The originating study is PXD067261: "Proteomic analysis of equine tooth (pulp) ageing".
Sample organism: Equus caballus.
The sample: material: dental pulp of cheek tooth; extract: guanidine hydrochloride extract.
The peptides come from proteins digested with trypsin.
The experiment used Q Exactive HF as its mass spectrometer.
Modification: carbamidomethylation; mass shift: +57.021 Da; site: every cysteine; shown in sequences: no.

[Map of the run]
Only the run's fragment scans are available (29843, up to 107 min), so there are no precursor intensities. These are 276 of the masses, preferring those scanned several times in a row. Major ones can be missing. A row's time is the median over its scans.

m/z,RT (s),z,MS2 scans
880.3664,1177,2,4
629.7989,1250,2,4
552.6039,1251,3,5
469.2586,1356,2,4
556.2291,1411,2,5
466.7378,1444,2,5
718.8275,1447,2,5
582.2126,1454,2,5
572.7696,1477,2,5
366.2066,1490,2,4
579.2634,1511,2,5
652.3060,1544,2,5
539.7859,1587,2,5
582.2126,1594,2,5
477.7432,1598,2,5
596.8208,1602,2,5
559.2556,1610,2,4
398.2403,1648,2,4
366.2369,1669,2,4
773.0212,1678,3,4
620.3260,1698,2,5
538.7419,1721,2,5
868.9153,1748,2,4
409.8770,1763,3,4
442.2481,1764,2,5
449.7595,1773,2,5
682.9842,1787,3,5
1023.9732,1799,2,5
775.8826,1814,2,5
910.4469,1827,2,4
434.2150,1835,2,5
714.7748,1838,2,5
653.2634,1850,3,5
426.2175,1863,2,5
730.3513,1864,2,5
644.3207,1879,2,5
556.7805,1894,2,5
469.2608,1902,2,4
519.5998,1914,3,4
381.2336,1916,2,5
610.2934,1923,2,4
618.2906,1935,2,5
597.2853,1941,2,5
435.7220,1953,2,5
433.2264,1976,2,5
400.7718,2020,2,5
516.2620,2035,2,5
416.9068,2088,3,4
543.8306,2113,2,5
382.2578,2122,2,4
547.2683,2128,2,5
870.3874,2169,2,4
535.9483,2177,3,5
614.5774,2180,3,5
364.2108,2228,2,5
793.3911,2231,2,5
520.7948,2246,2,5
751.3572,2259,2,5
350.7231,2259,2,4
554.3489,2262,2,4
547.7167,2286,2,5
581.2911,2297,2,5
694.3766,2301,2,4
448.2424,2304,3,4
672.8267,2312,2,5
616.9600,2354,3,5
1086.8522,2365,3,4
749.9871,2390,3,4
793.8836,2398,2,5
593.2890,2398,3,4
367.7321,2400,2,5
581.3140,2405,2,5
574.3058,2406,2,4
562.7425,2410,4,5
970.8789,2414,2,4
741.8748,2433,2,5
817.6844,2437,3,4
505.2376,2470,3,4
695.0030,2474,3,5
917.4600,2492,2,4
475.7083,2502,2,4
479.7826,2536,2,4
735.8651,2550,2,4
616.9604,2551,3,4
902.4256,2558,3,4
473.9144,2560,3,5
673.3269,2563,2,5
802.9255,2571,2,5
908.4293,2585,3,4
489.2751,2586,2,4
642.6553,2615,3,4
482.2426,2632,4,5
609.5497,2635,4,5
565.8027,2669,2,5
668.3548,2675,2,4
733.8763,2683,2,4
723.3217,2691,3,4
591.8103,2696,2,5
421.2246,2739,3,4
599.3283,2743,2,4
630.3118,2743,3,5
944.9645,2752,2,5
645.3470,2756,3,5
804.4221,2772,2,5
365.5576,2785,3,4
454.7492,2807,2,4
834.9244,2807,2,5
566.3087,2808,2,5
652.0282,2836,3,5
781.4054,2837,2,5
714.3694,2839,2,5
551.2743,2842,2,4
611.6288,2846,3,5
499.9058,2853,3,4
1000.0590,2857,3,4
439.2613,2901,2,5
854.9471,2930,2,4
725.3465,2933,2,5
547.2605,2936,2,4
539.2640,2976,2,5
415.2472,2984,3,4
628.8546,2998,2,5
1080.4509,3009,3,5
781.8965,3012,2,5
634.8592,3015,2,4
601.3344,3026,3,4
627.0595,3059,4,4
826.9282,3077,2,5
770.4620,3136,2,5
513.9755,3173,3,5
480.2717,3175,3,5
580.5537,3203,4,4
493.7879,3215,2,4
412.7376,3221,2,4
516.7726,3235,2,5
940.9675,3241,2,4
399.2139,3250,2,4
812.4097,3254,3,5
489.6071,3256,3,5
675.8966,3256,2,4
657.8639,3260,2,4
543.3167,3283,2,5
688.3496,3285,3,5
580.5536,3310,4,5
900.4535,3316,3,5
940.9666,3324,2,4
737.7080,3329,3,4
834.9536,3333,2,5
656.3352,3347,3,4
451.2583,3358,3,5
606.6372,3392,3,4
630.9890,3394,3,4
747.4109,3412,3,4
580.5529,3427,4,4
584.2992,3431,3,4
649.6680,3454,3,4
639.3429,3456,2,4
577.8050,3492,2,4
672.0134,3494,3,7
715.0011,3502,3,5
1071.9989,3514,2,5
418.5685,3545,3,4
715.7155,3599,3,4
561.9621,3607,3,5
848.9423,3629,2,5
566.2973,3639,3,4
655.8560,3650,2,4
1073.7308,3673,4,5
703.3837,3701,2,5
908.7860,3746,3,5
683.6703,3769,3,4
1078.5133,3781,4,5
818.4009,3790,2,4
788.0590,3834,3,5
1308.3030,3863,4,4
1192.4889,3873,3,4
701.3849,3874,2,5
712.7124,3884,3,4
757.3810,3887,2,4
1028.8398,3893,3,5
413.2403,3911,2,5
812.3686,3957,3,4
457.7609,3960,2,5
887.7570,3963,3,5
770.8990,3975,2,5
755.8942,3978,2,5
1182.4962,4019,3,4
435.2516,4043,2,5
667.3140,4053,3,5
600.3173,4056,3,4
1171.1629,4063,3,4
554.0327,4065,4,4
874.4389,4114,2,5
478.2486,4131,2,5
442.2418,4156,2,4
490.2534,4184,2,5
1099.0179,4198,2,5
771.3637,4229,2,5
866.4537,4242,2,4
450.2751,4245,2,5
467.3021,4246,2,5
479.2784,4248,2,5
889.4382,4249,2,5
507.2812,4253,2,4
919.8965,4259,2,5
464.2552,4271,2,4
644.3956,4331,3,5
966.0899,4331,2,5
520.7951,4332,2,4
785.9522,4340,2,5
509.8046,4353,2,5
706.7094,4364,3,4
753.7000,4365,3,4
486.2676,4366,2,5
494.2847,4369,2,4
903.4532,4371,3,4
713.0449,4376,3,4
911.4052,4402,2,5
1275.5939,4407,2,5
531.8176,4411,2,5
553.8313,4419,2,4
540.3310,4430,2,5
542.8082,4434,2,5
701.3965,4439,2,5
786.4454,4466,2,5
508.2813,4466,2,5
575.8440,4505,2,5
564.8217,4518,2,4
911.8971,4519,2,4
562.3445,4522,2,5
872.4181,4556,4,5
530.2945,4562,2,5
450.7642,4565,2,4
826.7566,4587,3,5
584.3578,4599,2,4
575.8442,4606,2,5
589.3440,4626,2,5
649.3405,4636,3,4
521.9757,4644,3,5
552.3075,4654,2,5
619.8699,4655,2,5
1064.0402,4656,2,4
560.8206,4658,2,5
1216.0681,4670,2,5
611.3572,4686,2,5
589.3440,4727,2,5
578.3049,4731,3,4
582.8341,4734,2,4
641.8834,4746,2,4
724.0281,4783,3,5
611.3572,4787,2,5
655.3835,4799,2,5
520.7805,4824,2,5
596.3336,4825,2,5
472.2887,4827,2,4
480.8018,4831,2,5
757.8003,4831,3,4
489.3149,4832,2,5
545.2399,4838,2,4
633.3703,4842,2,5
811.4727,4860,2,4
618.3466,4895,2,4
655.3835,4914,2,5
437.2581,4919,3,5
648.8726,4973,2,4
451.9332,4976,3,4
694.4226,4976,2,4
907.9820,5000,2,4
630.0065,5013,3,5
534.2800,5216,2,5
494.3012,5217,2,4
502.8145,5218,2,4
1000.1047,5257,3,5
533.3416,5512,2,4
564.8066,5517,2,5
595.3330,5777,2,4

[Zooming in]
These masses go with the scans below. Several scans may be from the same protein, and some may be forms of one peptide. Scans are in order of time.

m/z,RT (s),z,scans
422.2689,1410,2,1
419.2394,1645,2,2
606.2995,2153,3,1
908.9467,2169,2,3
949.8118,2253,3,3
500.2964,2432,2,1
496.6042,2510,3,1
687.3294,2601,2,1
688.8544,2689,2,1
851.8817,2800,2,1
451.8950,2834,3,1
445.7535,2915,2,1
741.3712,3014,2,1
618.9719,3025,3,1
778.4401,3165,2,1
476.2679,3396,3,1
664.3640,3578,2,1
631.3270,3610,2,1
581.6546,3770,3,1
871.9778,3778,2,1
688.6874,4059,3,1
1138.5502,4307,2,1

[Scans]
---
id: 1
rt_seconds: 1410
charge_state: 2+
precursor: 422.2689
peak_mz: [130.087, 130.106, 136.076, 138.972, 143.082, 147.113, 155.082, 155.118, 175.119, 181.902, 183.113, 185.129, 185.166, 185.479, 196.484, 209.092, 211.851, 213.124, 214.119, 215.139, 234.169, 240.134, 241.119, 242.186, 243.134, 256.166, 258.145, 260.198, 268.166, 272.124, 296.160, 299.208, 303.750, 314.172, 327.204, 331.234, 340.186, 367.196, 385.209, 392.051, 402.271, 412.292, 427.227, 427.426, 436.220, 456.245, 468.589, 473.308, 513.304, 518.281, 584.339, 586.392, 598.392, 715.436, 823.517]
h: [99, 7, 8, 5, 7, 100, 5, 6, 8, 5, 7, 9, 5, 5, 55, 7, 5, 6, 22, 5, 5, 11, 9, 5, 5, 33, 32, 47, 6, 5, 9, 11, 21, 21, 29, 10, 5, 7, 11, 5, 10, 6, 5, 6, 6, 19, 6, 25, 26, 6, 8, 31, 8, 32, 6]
Proposed sequence: KELAAALK
How sure: near certain, 99%
Not ruled out: none close
Protein: Annexin (ANXA2, A0A9L0RJG1)
Fragment matches:
  147.113 y1
  260.198 y2
  331.234 y3
  402.271 y4
  473.308 y5
  586.392 y6
  715.436 y7
  258.145 b2
  513.304 b5
  584.339 b6
  130.087 y1-NH3
  242.186 y2-H2O
  240.134 b2-H2O
  241.119 b2-NH3
  213.124 b4-NH3^2+
  143.082 internal AA
  185.129 internal LA
  214.119 internal AAA
  215.139 internal EL-CO
  243.134 internal EL
  256.166 internal LAA
  296.160 internal ELA-H2O
  314.172 internal ELA
  327.204 internal LAAA
  385.209 internal ELAA

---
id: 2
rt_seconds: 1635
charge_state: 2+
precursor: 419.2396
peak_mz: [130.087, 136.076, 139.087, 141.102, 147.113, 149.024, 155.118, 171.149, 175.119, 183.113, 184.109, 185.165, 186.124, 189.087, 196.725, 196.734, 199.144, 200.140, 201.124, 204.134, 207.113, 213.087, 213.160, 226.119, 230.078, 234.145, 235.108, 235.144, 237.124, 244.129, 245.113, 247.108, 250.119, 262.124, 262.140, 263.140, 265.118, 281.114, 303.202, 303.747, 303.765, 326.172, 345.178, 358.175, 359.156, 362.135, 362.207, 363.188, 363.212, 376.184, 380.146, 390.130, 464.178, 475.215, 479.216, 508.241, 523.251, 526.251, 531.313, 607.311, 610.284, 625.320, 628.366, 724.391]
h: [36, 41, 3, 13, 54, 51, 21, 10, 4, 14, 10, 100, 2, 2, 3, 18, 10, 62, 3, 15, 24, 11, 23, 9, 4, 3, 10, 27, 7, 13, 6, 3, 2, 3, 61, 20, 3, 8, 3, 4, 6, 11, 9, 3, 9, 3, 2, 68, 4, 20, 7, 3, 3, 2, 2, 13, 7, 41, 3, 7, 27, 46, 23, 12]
Proposed sequence: IVVYTDK
How sure: near certain, 99%
Not ruled out: none close
Protein: Myelin protein P0 (MPZ, Q6WEB5)
Fragment matches:
  147.113 y1
  262.140 y2
  363.188 y3
  526.251 y4
  625.320 y5
  724.391 y6
  213.160 b2
  130.087 y1-NH3
  244.129 y2-H2O
  245.113 y2-NH3
  345.178 y3-H2O
  508.241 y4-H2O
  607.311 y5-H2O
  185.165 a2
  171.149 internal VV-CO
  199.144 internal VV
  235.144 internal VY-CO
  237.124 internal YT-CO
  247.108 internal YT-H2O
  263.140 internal VY
  265.118 internal YT
  362.135 internal YTD-H2O
  362.207 internal VVY
  380.146 internal YTD
  479.216 internal VYTD
  136.076 Y immonium

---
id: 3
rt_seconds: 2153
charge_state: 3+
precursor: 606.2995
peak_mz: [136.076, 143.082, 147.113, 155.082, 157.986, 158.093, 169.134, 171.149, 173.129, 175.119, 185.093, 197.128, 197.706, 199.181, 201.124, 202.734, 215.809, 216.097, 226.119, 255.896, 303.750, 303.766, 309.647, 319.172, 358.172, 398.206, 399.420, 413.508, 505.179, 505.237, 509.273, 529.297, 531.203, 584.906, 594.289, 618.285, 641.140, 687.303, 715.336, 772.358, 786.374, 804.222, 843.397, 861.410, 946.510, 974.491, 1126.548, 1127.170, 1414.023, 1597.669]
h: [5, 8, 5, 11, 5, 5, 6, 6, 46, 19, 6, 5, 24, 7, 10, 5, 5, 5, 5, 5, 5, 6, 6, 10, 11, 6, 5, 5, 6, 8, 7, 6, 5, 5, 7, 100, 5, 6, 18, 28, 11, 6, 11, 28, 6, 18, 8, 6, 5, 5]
Proposed sequence: GPP[Oxidation]GP[Oxidation]VGPP[Oxidation]GLAGPP[Oxidation]GESGR
How sure: toss-up, 60%
Not ruled out: GP[Oxidation]P[Oxidation]GPVGPP[Oxidation]GLAGPP[Oxidation]GESGR (long shot, 10%); GPP[Oxidation]GPVGP[Oxidation]P[Oxidation]GLAGPP[Oxidation]GESGR (long shot, 5%)
Protein: Collagen type I alpha 1 chain (COL1A1, A0A9L0RB71), if the peptide is right
Fragment matches under the best match:
  175.119 y1
  319.172 y3
  505.237 y5
  618.285 y6
  309.647 y6^2+
  715.336 y7
  358.172 y7^2+
  772.358 y8
  843.397 y9
  1126.548 y12
  155.082 b2
  594.289 b7
  861.410 b10
  974.491 b11
  158.093 y1-NH3
  216.097 y4-NH3^2+
  786.374 b9-H2O
  226.119 internal AGP
  509.273 internal PP[Oxidation]GLAG

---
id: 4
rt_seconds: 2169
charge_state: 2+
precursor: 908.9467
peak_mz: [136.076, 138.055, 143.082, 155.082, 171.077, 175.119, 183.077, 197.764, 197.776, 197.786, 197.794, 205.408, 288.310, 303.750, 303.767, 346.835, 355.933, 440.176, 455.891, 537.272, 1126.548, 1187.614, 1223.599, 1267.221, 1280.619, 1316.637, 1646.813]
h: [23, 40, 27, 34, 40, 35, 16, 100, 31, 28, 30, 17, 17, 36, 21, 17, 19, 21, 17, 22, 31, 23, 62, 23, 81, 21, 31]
Proposed sequence: GP[Oxidation]P[Oxidation]GPVGPP[Oxidation]GLAGPP[Oxidation]GESGR
How sure: long shot, 30%
Not ruled out: none close
Protein: Collagen type I alpha 1 chain (COL1A1, A0A9L0RB71), if the peptide is right
Fragment matches:
  175.119 y1
  1126.548 y12
  1223.599 y13
  1280.619 y14
  1646.813 y18
  171.077 b2
  537.272 b6
  143.082 a2

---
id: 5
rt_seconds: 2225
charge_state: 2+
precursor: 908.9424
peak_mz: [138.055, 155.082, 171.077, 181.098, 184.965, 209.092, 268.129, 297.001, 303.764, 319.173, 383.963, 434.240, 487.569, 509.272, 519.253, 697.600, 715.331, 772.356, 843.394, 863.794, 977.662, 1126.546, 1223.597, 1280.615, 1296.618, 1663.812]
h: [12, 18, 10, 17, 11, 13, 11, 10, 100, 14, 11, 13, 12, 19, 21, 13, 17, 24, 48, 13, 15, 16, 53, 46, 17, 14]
Proposed sequence: GPP[Oxidation]GP[Oxidation]VGPP[Oxidation]GLAGPP[Oxidation]GESGR
How sure: long shot, 30%
Not ruled out: GP[Oxidation]P[Oxidation]GPVGPP[Oxidation]GLAGPP[Oxidation]GESGR (long shot, 5%)
Protein: Collagen type I alpha 1 chain (COL1A1, A0A9L0RB71), if the peptide is right
Fragment matches under the best match:
  319.173 y3
  715.331 y7
  772.356 y8
  843.394 y9
  1126.546 y12
  1223.597 y13
  1280.615 y14
  155.082 b2
  268.129 b3
  519.253 b6-H2O
  171.077 internal P[Oxidation]G
  509.272 internal PP[Oxidation]GLAG

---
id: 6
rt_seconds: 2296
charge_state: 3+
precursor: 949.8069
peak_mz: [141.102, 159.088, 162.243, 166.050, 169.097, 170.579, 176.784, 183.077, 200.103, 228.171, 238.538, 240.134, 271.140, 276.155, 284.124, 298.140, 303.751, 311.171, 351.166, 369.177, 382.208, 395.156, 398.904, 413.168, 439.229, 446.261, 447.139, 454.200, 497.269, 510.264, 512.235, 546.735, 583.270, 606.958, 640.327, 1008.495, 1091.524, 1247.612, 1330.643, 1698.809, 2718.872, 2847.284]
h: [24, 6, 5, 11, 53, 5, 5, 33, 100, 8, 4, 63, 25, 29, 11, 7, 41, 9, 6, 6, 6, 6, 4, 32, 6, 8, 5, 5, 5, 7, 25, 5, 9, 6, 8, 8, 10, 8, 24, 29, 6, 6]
Proposed sequence: AQAPAAPADEVKPAEAPAAN[Deamidated]SDQTVAVKE
How sure: toss-up, 60%
Not ruled out: AQAPAAPADEVKPAEAPAANSDQ[Deamidated]TVAVKE (long shot, 20%)
Protein: Brain abundant membrane attached signal protein 1 (BASP1, A0A5F5PF14)
Fragment matches under the best match:
  276.155 y2
  446.261 y4
  1091.524 y10
  1330.643 y13
  1698.809 y17
  200.103 b2
  271.140 b3
  439.229 b5
  510.264 b6
  183.077 b2-NH3
  351.166 b4-NH3
  141.102 internal AP-CO
  169.097 internal AP
  228.171 internal VK
  240.134 internal APA
  284.124 internal PAD
  298.140 internal PAE
  311.171 internal APAA
  369.177 internal PAEA
  413.168 internal PADE
  512.235 internal PADEV
  640.327 internal PADEVK

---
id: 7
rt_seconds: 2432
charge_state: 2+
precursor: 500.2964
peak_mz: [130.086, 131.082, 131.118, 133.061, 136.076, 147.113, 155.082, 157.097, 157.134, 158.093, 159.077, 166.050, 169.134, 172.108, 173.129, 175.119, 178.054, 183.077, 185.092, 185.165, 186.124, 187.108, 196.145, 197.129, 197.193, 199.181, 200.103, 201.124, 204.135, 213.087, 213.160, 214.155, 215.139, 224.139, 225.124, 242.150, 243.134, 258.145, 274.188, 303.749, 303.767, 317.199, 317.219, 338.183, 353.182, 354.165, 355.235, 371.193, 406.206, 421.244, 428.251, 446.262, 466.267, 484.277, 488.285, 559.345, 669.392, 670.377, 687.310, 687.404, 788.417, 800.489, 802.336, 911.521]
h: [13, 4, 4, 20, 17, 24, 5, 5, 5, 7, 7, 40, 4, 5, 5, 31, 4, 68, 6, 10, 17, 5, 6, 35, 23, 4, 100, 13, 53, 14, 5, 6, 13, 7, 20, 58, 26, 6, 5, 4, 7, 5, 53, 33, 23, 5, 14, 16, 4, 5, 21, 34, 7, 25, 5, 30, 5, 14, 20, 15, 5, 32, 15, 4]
Proposed sequence: AQLQIEIGK
How sure: near certain, 99%
Not ruled out: none close
Protein: Lamin-B2 (LMNB2, F7ALF9)
Fragment matches:
  147.113 y1
  204.135 y2
  317.219 y3
  446.262 y4
  559.345 y5
  687.404 y6
  800.489 y7
  200.103 b2
  130.086 y1-NH3
  186.124 y2-H2O
  187.108 y2-NH3
  428.251 y4-H2O
  669.392 y6-H2O
  670.377 y6-NH3
  911.521 y8-NH3
  183.077 b2-NH3
  172.108 a2
  214.155 internal QL-CO
  215.139 internal IE-CO
  225.124 internal IE-H2O
  242.150 internal QL
  243.134 internal IE
  353.182 internal QIE-H2O
  355.235 internal LQI
  371.193 internal QIE
  484.277 internal LQIE

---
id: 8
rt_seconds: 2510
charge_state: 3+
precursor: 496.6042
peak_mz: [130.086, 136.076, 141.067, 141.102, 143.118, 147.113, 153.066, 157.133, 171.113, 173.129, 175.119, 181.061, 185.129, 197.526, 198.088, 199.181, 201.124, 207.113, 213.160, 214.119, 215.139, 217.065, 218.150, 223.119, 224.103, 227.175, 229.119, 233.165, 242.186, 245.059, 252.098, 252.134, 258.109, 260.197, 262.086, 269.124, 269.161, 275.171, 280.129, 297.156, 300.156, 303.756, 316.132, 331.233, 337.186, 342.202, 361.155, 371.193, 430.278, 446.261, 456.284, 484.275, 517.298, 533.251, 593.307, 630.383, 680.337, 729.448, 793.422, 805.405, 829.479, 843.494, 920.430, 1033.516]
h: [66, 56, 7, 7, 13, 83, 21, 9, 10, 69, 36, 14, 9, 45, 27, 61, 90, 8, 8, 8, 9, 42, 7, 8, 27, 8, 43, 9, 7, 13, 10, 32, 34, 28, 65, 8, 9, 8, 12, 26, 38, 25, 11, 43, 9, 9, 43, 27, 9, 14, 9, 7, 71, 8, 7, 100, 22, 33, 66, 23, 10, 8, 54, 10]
Proposed sequence: ILDLIDSGKEEGAK
How sure: near certain, 99%
Not ruled out: none close
Protein: Retinaldehyde dehydrogenase 3 (ALDH1A3, A0A9L0SS01)
Fragment matches:
  147.113 y1
  218.150 y2
  275.171 y3
  533.251 y5
  805.405 y8
  920.430 y9
  1033.516 y10
  227.175 b2
  342.202 b3
  130.086 y1-NH3
  201.124 y2-NH3
  199.181 a2
  258.109 internal EGA
Probably mixed in: M[Oxidation]NVLADALK (2+), giving y2 260.197, b2 262.086, y3 331.233, b3 361.155, y4 446.261, y5 517.298, y6 630.383, y7 729.448, y8 843.494

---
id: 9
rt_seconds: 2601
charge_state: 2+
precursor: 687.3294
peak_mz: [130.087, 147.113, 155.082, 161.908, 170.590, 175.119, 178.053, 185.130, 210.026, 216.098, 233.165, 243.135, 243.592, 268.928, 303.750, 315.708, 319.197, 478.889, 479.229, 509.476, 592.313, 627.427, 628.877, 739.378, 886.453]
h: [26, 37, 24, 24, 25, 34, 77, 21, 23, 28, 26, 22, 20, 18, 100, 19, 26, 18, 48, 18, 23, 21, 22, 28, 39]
Proposed sequence: TNGSQFFICTAK
How sure: near certain, 99%
Not ruled out: none close
Protein: Peptidyl-prolyl cis-trans isomerase (PPIA, F6X6A6)
Fragment matches:
  147.113 y1
  319.197 y3
  479.229 y4
  592.313 y5
  739.378 y6
  886.453 y7
  216.098 b2
  130.087 y1-NH3

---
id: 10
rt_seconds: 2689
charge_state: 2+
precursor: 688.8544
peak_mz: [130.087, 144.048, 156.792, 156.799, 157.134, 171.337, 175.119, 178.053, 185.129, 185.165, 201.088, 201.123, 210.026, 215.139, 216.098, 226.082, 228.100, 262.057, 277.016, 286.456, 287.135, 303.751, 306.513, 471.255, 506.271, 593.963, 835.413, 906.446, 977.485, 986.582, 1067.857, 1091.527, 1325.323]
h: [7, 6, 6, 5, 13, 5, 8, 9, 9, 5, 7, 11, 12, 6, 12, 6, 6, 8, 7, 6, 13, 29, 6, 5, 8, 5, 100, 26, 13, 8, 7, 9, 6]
Proposed sequence: ALTNAAPMTPSFR
How sure: near certain, 99%
Not ruled out: none close
Protein: Endonuclease domain containing 1 (ENDOD1, F6RVV9)
Fragment matches:
  175.119 y1
  506.271 y4
  835.413 y7
  906.446 y8
  977.485 y9
  1091.527 y10
  185.129 b2
  471.255 b5
  157.134 a2
  215.139 internal LT
  216.098 internal TN
  287.135 internal TNA

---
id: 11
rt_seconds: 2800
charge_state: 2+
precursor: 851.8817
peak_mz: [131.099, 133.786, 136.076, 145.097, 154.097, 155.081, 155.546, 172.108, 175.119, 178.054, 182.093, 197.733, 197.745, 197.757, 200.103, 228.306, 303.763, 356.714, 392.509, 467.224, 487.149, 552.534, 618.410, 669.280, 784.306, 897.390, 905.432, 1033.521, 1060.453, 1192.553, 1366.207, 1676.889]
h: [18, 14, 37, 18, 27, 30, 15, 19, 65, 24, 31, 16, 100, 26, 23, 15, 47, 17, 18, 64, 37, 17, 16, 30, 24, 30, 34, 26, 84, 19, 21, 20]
Proposed sequence: QALNTDYLDSDYER
How sure: near certain, 99%
Not ruled out: none close
Protein: Endonuclease domain containing 1 (ENDOD1, F6RVV9)
Fragment matches:
  175.119 y1
  467.224 y3
  669.280 y5
  784.306 y6
  897.390 y7
  1060.453 y8
  200.103 b2
  182.093 b2-H2O
  172.108 a2
  136.076 Y immonium

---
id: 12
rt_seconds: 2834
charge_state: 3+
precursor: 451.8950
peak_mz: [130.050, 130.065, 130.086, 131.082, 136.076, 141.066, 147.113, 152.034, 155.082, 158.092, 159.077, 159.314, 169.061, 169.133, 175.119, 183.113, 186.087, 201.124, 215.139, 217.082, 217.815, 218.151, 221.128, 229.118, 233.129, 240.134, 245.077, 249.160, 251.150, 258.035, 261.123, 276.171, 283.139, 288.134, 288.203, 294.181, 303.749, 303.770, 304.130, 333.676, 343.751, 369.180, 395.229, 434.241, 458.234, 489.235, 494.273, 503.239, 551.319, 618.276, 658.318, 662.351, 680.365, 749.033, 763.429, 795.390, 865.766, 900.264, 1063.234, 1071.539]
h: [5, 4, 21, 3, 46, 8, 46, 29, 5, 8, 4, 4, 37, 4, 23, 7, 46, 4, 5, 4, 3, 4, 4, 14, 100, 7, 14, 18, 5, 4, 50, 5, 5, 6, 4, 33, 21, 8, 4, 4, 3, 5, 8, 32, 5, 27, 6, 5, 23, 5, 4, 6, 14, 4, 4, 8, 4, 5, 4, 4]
Proposed sequence: GQPYIDEVGTFK
How sure: near certain, 99%
Not ruled out: none close
Protein: Myelin protein P0 (MPZ, Q6WEB5)
Fragment matches:
  147.113 y1
  294.181 y2
  395.229 y3
  551.319 y5
  680.365 y6
  795.390 y7
  1071.539 y9
  186.087 b2
  283.139 b3
  130.086 y1-NH3
  276.171 y2-H2O
  434.241 y4-H2O
  662.351 y6-H2O
  169.061 b2-NH3
  158.092 a2
  131.082 internal GT-CO
  141.066 internal GT-H2O
  159.077 internal GT
  201.124 internal ID-CO
  217.082 internal DE-CO
  229.118 internal ID
  233.129 internal PY-CO
  245.077 internal DE
  261.123 internal PY
  489.235 internal PYID
  618.276 internal PYIDE
  136.076 Y immonium

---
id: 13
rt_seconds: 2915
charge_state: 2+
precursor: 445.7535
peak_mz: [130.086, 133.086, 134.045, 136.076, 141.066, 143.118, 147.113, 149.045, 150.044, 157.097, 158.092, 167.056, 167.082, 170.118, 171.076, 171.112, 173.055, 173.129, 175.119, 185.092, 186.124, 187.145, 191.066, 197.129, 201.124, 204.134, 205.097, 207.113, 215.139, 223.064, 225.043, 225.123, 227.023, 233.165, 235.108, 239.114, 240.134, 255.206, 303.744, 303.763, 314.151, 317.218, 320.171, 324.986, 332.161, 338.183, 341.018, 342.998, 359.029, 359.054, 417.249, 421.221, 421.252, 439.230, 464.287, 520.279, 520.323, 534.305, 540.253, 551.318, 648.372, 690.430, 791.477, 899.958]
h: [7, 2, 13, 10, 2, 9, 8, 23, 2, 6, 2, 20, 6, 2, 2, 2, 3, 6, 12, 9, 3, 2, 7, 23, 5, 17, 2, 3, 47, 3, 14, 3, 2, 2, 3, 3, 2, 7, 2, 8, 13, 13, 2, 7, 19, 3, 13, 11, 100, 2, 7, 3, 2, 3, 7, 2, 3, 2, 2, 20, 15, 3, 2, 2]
Proposed sequence: ELPSFLGK
How sure: near certain, 99%
Not ruled out: none close
Protein: Protein S100 (S100A4, F6UF75)
Fragment matches:
  147.113 y1
  204.134 y2
  317.218 y3
  464.287 y4
  551.318 y5
  648.372 y6
  130.086 y1-NH3
  186.124 y2-H2O
  225.123 b2-H2O
  215.139 a2
  314.151 internal PSF-H2O
  332.161 internal PSF

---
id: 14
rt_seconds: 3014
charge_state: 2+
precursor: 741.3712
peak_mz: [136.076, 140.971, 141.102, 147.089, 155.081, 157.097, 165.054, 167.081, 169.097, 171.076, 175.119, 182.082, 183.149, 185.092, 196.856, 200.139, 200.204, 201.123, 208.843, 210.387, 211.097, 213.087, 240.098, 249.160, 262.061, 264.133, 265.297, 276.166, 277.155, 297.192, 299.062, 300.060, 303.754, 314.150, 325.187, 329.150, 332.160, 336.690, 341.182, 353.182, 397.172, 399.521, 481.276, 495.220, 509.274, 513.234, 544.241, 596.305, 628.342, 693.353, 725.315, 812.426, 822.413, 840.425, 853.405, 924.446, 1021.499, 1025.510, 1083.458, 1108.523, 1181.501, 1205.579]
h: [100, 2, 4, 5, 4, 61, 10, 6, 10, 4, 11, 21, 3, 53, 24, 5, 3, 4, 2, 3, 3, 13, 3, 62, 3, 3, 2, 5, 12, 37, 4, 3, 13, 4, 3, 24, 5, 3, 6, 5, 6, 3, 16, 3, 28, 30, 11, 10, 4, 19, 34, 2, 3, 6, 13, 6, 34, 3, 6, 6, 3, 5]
Proposed sequence: YLPSPAKPDPSFY
How sure: near certain, 99%
Not ruled out: none close
Protein: Anion exchange protein (SLC4A1, Q2Z1P9)
Fragment matches:
  182.082 y1
  329.150 y2
  513.234 y4
  725.315 y6
  853.405 y7
  924.446 y8
  1021.499 y9
  1108.523 y10
  1205.579 y11
  277.155 b2
  495.220 y4-H2O
  249.160 a2
  141.102 internal PA-CO
  157.097 internal PS-CO
  167.081 internal PS-H2O
  169.097 internal PA
  185.092 internal PS
  200.139 internal AK
  213.087 internal PD
  297.192 internal PAK
  314.150 internal PSF-H2O
  332.160 internal PSF
  341.182 internal KPD
  353.182 internal PSPA
  397.172 internal PDPS
  481.276 internal PSPAK
  509.274 internal PAKPD
  544.241 internal PDPSF
  136.076 Y immonium

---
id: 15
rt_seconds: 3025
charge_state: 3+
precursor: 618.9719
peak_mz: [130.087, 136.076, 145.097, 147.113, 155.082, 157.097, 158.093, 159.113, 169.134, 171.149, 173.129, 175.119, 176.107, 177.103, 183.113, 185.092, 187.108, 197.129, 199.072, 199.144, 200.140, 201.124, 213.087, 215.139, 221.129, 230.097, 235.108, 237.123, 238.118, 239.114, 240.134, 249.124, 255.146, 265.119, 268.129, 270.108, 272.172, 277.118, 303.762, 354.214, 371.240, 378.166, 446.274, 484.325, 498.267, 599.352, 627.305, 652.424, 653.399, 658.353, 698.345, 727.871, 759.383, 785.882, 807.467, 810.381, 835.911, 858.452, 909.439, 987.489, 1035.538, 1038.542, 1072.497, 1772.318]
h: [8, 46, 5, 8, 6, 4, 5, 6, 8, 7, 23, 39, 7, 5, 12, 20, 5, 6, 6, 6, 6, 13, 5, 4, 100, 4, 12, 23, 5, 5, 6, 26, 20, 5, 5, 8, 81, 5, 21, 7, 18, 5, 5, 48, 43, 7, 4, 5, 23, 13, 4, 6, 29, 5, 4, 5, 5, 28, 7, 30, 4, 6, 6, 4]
Proposed sequence: [Acetyl]-AATDLERFPNAEPEPR
How sure: near certain, 99%
Not ruled out: none close
Protein: Septin 8 (SEPTIN8, A0A3Q2HEY8)
Fragment matches:
  175.119 y1
  272.172 y2
  498.267 y4
  627.305 y5
  698.345 y6
  909.439 y8
  727.871 y12^2+
  835.911 y14^2+
  185.092 b2
  158.093 y1-NH3
  255.146 y2-NH3
  268.129 b3-H2O
  157.097 a2
Probably mixed in: TFEVCDLPVR (2+), giving b2 249.124, y3 371.240, b3 378.166, y4 484.325, y5 599.352, y6 759.383, y7 858.452, y8 987.489

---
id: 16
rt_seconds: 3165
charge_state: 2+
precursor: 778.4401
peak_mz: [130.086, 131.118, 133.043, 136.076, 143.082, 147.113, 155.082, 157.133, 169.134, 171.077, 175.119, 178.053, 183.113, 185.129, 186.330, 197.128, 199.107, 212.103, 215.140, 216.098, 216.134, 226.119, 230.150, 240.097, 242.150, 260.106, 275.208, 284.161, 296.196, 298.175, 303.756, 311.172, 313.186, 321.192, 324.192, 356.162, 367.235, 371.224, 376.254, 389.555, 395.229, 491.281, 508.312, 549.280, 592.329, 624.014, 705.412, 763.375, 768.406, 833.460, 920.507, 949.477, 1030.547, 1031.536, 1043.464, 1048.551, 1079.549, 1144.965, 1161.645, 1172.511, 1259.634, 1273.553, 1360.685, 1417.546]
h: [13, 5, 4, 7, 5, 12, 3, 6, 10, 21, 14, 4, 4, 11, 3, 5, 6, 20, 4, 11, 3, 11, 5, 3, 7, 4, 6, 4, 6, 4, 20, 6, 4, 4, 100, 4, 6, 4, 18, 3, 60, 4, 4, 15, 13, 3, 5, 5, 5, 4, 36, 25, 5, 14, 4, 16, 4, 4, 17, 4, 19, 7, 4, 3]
Proposed sequence: [Gln->pyro-Glu]-QVLALQSQLTDTKK
How sure: near certain, 99%
Not ruled out: none close
Protein: Myosin-10 (MYH10, A0A3Q2I8P4)
Fragment matches:
  147.113 y1
  275.208 y2
  376.254 y3
  491.281 y4
  592.329 y5
  705.412 y6
  833.460 y7
  920.507 y8
  1048.551 y9
  1161.645 y10
  324.192 b3
  395.229 b4
  508.312 b5
  130.086 y1-NH3
  1030.547 y9-H2O
  1031.536 y9-NH3
  183.113 a2
  296.196 a3
  367.235 a4
  157.133 internal LA-CO
  185.129 internal LA
  215.140 internal LT
  216.098 internal QS
  230.150 internal TK
  242.150 internal LQ
  313.186 internal ALQ
Probably mixed in: VPTPNVSVVDLTCR (2+), giving y1 175.119, b2 197.128, b3 298.175, y4 549.280, y6 763.375, y8 949.477, y11 1259.634, y12 1360.685

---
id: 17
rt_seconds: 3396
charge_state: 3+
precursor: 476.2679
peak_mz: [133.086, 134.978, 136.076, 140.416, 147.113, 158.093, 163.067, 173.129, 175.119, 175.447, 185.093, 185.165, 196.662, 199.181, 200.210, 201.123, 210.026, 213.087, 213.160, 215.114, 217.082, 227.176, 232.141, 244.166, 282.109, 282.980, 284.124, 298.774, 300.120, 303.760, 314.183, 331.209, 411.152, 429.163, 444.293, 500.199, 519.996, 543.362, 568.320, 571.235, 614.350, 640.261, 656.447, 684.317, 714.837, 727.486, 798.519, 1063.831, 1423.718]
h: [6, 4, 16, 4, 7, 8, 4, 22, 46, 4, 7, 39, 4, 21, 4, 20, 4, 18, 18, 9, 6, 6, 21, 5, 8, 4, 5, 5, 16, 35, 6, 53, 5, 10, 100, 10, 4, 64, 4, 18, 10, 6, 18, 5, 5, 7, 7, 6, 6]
Proposed sequence: ISPDSEAALVLVGR
How sure: near certain, 99%
Not ruled out: none close
Protein: Anion exchange protein (SLC4A1, Q2Z1P9)
Fragment matches:
  175.119 y1
  232.141 y2
  331.209 y3
  444.293 y4
  543.362 y5
  656.447 y6
  727.486 y7
  798.519 y8
  201.123 b2
  158.093 y1-NH3
  215.114 y2-NH3
  314.183 y3-NH3
  173.129 a2
  185.093 internal SP
  185.165 internal LV-CO
  213.087 internal PD
  213.160 internal LV
  217.082 internal SE
  282.109 internal SPD-H2O
  300.120 internal SPD
  429.163 internal PDSE
  500.199 internal PDSEA
  571.235 internal PDSEAA

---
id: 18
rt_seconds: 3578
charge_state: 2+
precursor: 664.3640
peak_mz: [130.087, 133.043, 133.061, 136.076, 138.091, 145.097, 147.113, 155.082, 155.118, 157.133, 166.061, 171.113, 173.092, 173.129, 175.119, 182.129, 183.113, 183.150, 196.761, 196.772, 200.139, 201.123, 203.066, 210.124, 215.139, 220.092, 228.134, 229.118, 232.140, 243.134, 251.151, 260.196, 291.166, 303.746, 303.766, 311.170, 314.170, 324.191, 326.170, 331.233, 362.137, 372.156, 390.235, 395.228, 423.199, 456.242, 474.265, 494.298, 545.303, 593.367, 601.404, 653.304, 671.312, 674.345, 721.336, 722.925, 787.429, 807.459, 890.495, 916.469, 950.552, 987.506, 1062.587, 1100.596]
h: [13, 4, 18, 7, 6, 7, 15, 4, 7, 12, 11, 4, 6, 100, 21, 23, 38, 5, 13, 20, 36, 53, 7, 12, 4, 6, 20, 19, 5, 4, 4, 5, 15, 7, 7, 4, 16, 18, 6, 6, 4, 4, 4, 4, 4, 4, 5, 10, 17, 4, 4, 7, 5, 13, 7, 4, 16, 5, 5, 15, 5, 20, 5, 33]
Proposed sequence: QVLAELEALEGR
How sure: near certain, 99%
Not ruled out: none close
Protein: Phosphoenolpyruvate carboxykinase [GTP], mitochondrial (PCK2, A0A3Q2GWV9)
Fragment matches:
  175.119 y1
  232.140 y2
  474.265 y4
  545.303 y5
  674.345 y6
  787.429 y7
  916.469 y8
  987.506 y9
  1100.596 y10
  228.134 b2
  210.124 b2-H2O
  324.191 b3-NH3
  395.228 b4-NH3
  200.139 a2
  314.170 internal LAE

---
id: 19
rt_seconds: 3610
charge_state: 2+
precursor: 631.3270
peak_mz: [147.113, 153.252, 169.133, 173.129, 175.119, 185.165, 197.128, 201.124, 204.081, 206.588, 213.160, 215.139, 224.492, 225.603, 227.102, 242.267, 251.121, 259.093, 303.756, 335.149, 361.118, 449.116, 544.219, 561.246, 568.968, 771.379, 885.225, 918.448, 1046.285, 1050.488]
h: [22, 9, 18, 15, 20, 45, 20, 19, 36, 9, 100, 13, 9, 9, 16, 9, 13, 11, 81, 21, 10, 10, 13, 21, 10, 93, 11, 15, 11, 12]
Proposed sequence: VLMFPLPECR
How sure: near certain, 99%
Not ruled out: none close
Protein: Enoyl reductase (ER) domain-containing protein (LOC100066438, A0A3Q2I076)
Fragment matches:
  175.119 y1
  335.149 y2
  561.246 y4
  771.379 y6
  918.448 y7
  213.160 b2
  544.219 y4-NH3
  185.165 a2
  227.102 internal PE

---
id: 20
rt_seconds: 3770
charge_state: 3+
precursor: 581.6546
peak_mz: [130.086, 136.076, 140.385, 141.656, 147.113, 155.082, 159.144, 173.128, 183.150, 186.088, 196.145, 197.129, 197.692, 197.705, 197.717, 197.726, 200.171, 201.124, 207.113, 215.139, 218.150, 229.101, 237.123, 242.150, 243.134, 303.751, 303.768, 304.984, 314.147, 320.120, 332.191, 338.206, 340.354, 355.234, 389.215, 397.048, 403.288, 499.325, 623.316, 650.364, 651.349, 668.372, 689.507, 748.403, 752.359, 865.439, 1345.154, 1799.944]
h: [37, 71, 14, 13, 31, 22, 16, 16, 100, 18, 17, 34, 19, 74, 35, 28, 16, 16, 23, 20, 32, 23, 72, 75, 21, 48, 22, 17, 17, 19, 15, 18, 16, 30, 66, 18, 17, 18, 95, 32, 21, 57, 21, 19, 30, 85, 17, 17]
Proposed sequence: QLLQANPILESFGNAK
How sure: near certain, 99%
Not ruled out: none close
Protein: Myosin-10 (MYH10, A0A3Q2I8P4)
Fragment matches:
  147.113 y1
  218.150 y2
  332.191 y3
  389.215 y4
  623.316 y6
  752.359 y7
  865.439 y8
  242.150 b2
  355.234 b3
  668.372 b6
  130.086 y1-NH3
  201.124 y2-NH3
  338.206 b3-NH3
  650.364 b6-H2O
  651.349 b6-NH3
  748.403 b7-NH3
  186.088 internal AN
  215.139 internal LE-CO
  243.134 internal LE
  314.147 internal QAN

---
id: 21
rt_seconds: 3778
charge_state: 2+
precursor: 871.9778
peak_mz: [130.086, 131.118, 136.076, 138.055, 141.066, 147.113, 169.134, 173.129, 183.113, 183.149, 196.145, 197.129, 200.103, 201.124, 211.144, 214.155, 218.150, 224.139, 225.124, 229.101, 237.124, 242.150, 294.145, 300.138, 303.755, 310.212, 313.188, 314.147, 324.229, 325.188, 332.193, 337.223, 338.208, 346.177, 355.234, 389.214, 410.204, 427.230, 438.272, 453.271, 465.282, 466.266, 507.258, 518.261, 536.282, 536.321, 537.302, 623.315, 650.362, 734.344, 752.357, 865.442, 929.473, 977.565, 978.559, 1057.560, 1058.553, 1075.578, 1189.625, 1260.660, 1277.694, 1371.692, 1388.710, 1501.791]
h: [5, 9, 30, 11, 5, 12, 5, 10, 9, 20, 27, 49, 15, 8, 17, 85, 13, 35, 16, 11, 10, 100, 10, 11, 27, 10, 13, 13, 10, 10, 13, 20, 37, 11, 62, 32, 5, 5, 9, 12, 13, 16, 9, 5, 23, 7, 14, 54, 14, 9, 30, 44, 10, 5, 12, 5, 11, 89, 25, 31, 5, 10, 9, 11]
The same neutral mass as scan 20, at another charge and at about the same time. Recurring here: that scan's b3, y1, y2, y3, y4, y6, y7 and y8.
Proposed sequence: QLLQANPILESFGNAK
How sure: near certain, 99%
Not ruled out: none close
Protein: Myosin-10 (MYH10, A0A3Q2I8P4)
Fragment matches:
  147.113 y1
  218.150 y2
  332.193 y3
  389.214 y4
  536.282 y5
  623.315 y6
  752.357 y7
  865.442 y8
  1075.578 y10
  1189.625 y11
  1260.660 y12
  1388.710 y13
  1501.791 y14
  242.150 b2
  355.234 b3
  130.086 y1-NH3
  201.124 y2-NH3
  734.344 y7-H2O
  1057.560 y10-H2O
  1058.553 y10-NH3
  1371.692 y13-NH3
  224.139 b2-H2O
  225.124 b2-NH3
  337.223 b3-H2O
  338.208 b3-NH3
  465.282 b4-H2O
  466.266 b4-NH3
  536.321 b5-H2O
  537.302 b5-NH3
  650.362 b6-H2O
  214.155 a2
  183.149 internal PI-CO
  200.103 internal QA
  211.144 internal PI
  313.188 internal LQA
  314.147 internal QAN
  324.229 internal PIL
  325.188 internal NPI
  427.230 internal LQAN
  438.272 internal NPIL
  453.271 internal PILE

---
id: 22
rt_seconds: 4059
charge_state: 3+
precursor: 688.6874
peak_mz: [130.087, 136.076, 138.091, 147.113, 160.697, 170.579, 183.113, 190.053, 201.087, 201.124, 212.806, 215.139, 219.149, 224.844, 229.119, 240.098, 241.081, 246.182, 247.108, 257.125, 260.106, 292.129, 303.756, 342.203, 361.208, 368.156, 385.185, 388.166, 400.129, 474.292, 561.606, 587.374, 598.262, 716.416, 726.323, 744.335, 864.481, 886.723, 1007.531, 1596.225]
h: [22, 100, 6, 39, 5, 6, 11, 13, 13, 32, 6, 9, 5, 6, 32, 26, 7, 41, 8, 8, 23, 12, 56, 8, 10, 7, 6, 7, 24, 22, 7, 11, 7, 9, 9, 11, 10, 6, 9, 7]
Proposed sequence: EVMQQQLAEYQELLDVK
How sure: very likely, 90%
Not ruled out: none close
Protein: Lamin-B2 (LMNB2, F7ALF9)
Fragment matches:
  147.113 y1
  246.182 y2
  361.208 y3
  474.292 y4
  587.374 y5
  716.416 y6
  1007.531 y8
  229.119 b2
  744.335 b6
  130.087 y1-NH3
  598.262 b5-H2O
  726.323 b6-H2O
  201.124 a2
  201.087 internal AE
  257.125 internal QQ
  260.106 internal MQ
  292.129 internal YQ
  342.203 internal LLD
  385.185 internal QQQ
  388.166 internal MQQ
  136.076 Y immonium

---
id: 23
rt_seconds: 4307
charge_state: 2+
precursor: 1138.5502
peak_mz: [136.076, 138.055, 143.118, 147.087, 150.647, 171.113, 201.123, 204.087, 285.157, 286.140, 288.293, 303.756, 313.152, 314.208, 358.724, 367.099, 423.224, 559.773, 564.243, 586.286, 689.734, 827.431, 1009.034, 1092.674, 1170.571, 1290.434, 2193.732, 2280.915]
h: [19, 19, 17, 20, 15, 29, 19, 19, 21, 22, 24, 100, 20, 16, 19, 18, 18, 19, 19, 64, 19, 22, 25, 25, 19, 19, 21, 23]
Proposed sequence: GLDPTNMTYLTNQAAVYFEK
How sure: very likely, 90%
Not ruled out: none close
Protein: Stress-induced-phosphoprotein 1 (STIP1, F7E1X2)
Fragment matches:
  423.224 y3
  586.286 y4
  827.431 y7
  1170.571 y10
  171.113 b2
  286.140 b3
  143.118 a2
  313.152 internal PTN
  136.076 Y immonium

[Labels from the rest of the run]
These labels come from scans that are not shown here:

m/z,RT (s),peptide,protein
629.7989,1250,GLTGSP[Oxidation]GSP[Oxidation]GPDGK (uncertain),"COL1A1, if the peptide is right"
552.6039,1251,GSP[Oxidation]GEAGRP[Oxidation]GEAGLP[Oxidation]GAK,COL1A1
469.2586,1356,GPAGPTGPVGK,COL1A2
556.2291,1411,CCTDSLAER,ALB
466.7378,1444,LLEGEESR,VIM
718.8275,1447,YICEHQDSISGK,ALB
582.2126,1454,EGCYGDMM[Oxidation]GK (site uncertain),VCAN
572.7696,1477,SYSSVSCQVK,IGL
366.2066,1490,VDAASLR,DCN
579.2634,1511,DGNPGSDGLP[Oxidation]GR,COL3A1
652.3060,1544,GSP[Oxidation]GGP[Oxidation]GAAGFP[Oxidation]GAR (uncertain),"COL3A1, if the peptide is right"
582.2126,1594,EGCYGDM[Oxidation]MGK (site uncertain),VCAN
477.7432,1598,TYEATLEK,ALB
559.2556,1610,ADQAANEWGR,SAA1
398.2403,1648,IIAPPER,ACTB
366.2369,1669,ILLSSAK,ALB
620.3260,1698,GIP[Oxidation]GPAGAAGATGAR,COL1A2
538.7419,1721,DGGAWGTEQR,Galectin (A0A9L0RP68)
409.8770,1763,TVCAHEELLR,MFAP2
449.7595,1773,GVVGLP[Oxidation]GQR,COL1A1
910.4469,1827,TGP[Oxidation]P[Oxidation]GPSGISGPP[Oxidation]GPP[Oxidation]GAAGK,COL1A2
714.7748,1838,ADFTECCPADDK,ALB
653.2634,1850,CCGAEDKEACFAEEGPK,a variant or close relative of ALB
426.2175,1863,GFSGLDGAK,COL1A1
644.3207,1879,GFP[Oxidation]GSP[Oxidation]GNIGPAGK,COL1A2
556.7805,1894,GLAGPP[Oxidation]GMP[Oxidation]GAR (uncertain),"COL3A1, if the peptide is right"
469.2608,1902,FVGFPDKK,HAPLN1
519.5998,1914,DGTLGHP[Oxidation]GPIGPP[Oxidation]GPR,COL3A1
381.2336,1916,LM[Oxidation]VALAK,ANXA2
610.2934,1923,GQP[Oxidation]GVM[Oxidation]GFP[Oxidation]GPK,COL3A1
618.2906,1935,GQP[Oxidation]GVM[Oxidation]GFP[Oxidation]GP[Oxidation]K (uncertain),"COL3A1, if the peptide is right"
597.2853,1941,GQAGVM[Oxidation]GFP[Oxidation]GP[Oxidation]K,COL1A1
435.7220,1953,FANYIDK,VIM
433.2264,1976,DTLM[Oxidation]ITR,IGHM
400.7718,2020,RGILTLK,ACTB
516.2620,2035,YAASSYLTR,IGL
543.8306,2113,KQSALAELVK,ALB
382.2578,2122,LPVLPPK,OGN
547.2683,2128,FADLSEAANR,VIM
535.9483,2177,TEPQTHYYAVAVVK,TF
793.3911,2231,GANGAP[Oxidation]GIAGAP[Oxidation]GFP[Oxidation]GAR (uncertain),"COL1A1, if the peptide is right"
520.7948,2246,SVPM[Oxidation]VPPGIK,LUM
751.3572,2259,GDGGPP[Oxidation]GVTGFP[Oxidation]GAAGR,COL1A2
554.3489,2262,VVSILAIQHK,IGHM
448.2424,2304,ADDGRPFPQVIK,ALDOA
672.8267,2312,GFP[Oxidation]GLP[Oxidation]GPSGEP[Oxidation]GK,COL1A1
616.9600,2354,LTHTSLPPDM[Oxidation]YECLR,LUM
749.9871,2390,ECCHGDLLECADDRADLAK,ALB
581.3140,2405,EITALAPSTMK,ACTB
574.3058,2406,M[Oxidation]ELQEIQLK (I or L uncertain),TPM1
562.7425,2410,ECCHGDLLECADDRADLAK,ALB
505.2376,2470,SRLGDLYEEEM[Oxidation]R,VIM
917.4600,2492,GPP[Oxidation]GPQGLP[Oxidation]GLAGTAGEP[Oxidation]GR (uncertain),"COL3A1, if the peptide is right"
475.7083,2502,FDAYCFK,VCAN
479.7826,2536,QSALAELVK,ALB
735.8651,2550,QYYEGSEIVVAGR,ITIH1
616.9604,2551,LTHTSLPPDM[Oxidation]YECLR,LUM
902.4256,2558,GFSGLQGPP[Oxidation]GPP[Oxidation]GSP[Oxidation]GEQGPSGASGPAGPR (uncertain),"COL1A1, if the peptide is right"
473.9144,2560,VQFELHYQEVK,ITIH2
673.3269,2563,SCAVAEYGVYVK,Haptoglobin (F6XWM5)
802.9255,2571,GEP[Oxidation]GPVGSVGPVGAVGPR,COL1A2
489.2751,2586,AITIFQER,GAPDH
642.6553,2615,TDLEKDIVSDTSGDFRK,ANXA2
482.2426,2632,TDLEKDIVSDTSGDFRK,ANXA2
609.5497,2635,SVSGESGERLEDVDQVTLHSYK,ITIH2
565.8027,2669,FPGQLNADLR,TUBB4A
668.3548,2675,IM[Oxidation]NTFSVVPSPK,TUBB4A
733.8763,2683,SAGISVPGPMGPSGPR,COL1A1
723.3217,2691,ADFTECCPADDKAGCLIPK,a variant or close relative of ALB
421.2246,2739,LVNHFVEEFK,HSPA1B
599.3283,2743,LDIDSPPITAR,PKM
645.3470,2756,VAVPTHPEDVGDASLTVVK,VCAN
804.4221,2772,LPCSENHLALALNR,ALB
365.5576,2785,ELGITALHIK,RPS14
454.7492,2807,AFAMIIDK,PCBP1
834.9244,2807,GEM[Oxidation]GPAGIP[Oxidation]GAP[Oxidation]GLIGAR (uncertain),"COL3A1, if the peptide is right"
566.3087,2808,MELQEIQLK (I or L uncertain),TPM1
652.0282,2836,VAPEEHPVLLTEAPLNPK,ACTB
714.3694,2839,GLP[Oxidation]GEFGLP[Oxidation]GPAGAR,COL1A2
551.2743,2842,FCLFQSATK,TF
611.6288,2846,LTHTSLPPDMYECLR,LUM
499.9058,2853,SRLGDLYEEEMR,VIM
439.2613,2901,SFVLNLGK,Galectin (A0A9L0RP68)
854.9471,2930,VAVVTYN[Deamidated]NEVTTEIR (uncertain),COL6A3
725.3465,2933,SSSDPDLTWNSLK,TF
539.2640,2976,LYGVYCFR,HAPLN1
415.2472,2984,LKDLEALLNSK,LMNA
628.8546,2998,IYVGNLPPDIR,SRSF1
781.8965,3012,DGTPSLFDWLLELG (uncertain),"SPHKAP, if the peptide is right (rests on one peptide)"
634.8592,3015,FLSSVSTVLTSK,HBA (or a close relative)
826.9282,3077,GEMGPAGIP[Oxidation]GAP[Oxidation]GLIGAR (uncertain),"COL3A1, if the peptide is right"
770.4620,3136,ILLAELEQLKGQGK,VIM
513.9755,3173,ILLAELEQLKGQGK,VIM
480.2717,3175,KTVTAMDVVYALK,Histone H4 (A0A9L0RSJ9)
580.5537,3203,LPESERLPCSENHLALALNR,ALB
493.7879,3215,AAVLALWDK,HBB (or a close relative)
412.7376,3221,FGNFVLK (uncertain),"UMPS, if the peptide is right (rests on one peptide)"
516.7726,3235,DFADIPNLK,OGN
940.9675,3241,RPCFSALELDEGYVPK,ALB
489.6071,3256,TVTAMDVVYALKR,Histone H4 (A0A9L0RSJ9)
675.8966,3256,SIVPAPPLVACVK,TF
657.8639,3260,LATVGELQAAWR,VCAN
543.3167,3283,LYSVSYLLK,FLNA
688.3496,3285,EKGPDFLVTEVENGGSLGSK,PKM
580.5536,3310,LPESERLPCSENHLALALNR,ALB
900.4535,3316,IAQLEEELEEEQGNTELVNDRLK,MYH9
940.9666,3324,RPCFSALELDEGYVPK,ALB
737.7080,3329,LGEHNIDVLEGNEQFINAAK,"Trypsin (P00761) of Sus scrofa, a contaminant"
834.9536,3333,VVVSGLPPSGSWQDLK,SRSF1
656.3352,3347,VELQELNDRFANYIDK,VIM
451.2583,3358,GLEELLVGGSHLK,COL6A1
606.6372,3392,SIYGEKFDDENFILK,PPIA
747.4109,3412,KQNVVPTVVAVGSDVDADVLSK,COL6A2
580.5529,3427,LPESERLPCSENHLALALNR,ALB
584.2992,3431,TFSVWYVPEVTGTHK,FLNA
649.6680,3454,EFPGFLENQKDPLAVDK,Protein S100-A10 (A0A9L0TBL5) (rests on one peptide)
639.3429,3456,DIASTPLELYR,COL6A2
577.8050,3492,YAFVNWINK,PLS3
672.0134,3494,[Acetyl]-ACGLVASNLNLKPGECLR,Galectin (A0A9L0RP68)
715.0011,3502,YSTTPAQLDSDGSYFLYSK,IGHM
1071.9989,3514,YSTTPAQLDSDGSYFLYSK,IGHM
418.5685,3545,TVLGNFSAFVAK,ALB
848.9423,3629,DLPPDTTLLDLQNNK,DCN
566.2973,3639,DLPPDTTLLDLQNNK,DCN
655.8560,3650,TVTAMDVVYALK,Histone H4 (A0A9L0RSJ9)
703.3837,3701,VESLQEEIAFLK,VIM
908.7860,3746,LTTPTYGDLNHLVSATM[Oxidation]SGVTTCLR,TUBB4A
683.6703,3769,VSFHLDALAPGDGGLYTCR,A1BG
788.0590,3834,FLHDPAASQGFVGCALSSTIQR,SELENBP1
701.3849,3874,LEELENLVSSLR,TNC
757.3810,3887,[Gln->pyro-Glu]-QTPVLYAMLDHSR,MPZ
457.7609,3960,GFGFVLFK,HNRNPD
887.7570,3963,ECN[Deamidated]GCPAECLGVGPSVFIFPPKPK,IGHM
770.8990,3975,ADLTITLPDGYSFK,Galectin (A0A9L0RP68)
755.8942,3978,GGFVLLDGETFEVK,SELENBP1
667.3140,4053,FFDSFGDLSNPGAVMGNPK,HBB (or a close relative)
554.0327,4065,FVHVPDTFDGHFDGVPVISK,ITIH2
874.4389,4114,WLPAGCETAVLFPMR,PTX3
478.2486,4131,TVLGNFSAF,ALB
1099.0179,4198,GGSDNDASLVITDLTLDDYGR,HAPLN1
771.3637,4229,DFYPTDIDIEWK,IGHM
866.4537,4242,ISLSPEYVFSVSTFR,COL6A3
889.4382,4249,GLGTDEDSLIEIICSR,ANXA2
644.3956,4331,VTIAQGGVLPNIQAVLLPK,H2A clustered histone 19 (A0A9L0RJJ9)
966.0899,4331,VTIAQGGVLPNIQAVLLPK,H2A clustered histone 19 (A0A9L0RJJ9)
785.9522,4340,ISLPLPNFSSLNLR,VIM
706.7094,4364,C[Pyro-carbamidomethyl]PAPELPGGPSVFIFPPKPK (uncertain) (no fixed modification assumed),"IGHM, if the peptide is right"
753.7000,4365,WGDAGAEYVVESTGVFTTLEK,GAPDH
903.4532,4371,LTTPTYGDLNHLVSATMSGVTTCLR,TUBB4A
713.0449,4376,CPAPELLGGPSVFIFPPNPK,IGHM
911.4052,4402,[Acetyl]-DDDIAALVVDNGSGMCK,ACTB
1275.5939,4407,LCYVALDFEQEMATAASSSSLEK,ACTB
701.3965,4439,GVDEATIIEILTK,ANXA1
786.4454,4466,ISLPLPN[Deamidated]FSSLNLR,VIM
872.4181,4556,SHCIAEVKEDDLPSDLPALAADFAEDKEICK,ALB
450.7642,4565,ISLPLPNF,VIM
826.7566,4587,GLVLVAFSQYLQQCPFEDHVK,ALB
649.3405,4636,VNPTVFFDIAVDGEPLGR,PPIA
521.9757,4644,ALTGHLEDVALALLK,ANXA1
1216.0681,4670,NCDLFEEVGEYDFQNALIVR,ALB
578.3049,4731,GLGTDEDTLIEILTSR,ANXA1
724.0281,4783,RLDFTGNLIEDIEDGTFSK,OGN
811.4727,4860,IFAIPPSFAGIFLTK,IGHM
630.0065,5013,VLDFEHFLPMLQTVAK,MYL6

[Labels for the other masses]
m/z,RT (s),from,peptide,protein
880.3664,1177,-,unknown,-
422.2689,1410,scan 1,KELAAALK,ANXA2
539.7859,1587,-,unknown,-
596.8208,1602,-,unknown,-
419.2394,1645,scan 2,IVVYTDK,MPZ
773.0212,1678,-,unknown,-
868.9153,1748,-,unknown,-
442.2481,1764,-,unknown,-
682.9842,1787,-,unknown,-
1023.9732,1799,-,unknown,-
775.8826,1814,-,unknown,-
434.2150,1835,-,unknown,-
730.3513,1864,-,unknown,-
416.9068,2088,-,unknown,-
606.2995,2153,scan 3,GPP[Oxidation]GP[Oxidation]VGPP[Oxidation]GLAGPP[Oxidation]GESGR (uncertain),"COL1A1, if the peptide is right"
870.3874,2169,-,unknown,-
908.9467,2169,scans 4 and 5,GP[Oxidation]P[Oxidation]GPVGPP[Oxidation]GLAGPP[Oxidation]GESGR (only a guess),"COL1A1, if the peptide is right"
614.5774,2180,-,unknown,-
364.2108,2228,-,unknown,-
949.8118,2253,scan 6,AQAPAAPADEVKPAEAPAAN[Deamidated]SDQTVAVKE (site uncertain),BASP1
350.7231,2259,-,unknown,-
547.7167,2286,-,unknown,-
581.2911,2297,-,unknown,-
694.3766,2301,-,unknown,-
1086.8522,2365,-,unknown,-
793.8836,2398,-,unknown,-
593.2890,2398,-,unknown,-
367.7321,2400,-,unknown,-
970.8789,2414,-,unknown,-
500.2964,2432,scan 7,AQLQIEIGK,LMNB2
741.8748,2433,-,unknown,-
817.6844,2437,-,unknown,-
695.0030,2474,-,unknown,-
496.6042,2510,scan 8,ILDLIDSGKEEGAK,ALDH1A3
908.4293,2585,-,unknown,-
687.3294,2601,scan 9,TNGSQFFICTAK,PPIA
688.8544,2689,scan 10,ALTNAAPMTPSFR,ENDOD1
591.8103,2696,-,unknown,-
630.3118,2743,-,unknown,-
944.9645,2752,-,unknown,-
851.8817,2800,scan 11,QALNTDYLDSDYER,ENDOD1
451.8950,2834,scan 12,GQPYIDEVGTFK,MPZ
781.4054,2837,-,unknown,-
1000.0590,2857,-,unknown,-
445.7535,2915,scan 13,ELPSFLGK,S100A4
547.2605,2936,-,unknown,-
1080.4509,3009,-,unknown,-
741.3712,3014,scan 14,YLPSPAKPDPSFY,SLC4A1
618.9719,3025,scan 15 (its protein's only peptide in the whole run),[Acetyl]-AATDLERFPNAEPEPR,SEPTIN8 (rests on one peptide)
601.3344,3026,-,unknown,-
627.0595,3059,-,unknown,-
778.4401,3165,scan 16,[Gln->pyro-Glu]-QVLALQSQLTDTKK,MYH10
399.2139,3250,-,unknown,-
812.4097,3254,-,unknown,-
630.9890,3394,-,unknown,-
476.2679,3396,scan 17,ISPDSEAALVLVGR,SLC4A1
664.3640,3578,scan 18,QVLAELEALEGR,PCK2
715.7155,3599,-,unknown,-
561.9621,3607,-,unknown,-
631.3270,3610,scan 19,VLMFPLPECR,Enoyl reductase (ER) domain-containing protein (A0A3Q2I076)
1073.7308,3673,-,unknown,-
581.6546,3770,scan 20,QLLQANPILESFGNAK,MYH10
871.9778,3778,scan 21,QLLQANPILESFGNAK,MYH10
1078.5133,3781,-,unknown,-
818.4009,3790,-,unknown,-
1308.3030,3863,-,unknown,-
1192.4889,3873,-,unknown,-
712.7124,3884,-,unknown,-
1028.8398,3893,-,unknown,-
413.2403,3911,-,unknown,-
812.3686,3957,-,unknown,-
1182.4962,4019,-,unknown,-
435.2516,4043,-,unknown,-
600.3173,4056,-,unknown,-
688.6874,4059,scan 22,EVMQQQLAEYQELLDVK,LMNB2
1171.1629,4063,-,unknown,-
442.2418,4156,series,"probably an ethoxylated polymer, one of a series with steps of C2H4O",-
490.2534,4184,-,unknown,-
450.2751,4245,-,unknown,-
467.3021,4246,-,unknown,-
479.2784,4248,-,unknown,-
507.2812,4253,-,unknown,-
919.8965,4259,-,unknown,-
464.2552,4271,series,"probably an ethoxylated polymer, one of a series with steps of C2H4O",-
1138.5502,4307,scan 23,GLDPTNMTYLTNQAAVYFEK,STIP1
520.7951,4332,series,"probably an ethoxylated polymer, one of a series with steps of C2H4O",-
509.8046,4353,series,"probably an ethoxylated polymer, one of a series with steps of C2H4O",-
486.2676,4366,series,"probably an ethoxylated polymer, one of a series with steps of C2H4O",-
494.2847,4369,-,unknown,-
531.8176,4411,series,"probably an ethoxylated polymer, one of a series with steps of C2H4O",-
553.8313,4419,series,"probably an ethoxylated polymer, one of a series with steps of C2H4O",-
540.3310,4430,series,"probably an ethoxylated polymer, one of a series with steps of C2H4O",-
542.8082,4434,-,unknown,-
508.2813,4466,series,"probably an ethoxylated polymer, one of a series with steps of C2H4O",-
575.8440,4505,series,"probably an ethoxylated polymer, one of a series with steps of C2H4O",-
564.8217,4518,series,"probably an ethoxylated polymer, one of a series with steps of C2H4O",-
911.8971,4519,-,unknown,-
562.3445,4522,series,"probably an ethoxylated polymer, one of a series with steps of C2H4O",-
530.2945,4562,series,"probably an ethoxylated polymer, one of a series with steps of C2H4O",-
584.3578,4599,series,"probably an ethoxylated polymer, one of a series with steps of C2H4O",-
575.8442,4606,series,"probably an ethoxylated polymer, one of a series with steps of C2H4O",-
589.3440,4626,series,"probably an ethoxylated polymer, one of a series with steps of C2H4O",-
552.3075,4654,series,"probably an ethoxylated polymer, one of a series with steps of C2H4O",-
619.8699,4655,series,"probably an ethoxylated polymer, one of a series with steps of C2H4O",-
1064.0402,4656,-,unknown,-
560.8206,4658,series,"probably an ethoxylated polymer, one of a series with steps of C2H4O",-
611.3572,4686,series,"probably an ethoxylated polymer, one of a series with steps of C2H4O",-
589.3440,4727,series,"probably an ethoxylated polymer, one of a series with steps of C2H4O",-
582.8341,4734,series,"probably an ethoxylated polymer, one of a series with steps of C2H4O",-
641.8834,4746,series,"probably an ethoxylated polymer, one of a series with steps of C2H4O",-
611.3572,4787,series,"probably an ethoxylated polymer, one of a series with steps of C2H4O",-
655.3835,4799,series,"probably an ethoxylated polymer, one of a series with steps of C2H4O",-
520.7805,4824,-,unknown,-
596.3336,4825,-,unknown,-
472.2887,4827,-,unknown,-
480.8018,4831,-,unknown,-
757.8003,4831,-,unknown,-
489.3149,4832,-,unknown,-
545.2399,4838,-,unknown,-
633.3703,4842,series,"probably an ethoxylated polymer, one of a series with steps of C2H4O",-
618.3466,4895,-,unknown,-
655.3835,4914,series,"probably an ethoxylated polymer, one of a series with steps of C2H4O",-
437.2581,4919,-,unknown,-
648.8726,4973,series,"probably an ethoxylated polymer, one of a series with steps of C2H4O",-
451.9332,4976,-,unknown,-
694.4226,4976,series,"probably an ethoxylated polymer, one of a series with steps of C2H4O",-
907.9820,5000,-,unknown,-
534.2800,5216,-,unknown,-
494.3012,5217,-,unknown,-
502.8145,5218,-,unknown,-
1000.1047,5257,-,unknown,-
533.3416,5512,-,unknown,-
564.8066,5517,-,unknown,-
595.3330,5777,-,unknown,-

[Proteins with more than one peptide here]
- Scans 2 and 12: 2 peptides of Myelin protein P0 (MPZ, Q6WEB5). These scans cover residues 30-36 and 85-96 of its 248 residues.
- Scans 7 and 22: 2 peptides of Lamin-B2 (LMNB2, F7ALF9). These scans cover residues 114-122 and 364-380 of its 690 residues.
- Scans 10 and 11: 2 peptides of Endonuclease domain containing 1 (ENDOD1, F6RVV9). These scans cover residues 128-141 and 159-171 of its 500 residues.
- Scans 14 and 17: 2 peptides of Anion exchange protein (SLC4A1, Q2Z1P9). These scans cover residues 236-249 and 364-376 of its 934 residues.
- Scans 16, 20 and 21: 2 peptides of Myosin-10 (MYH10, A0A3Q2I8P4). These scans cover residues 243-258 and 1391-1404 of its 2002 residues.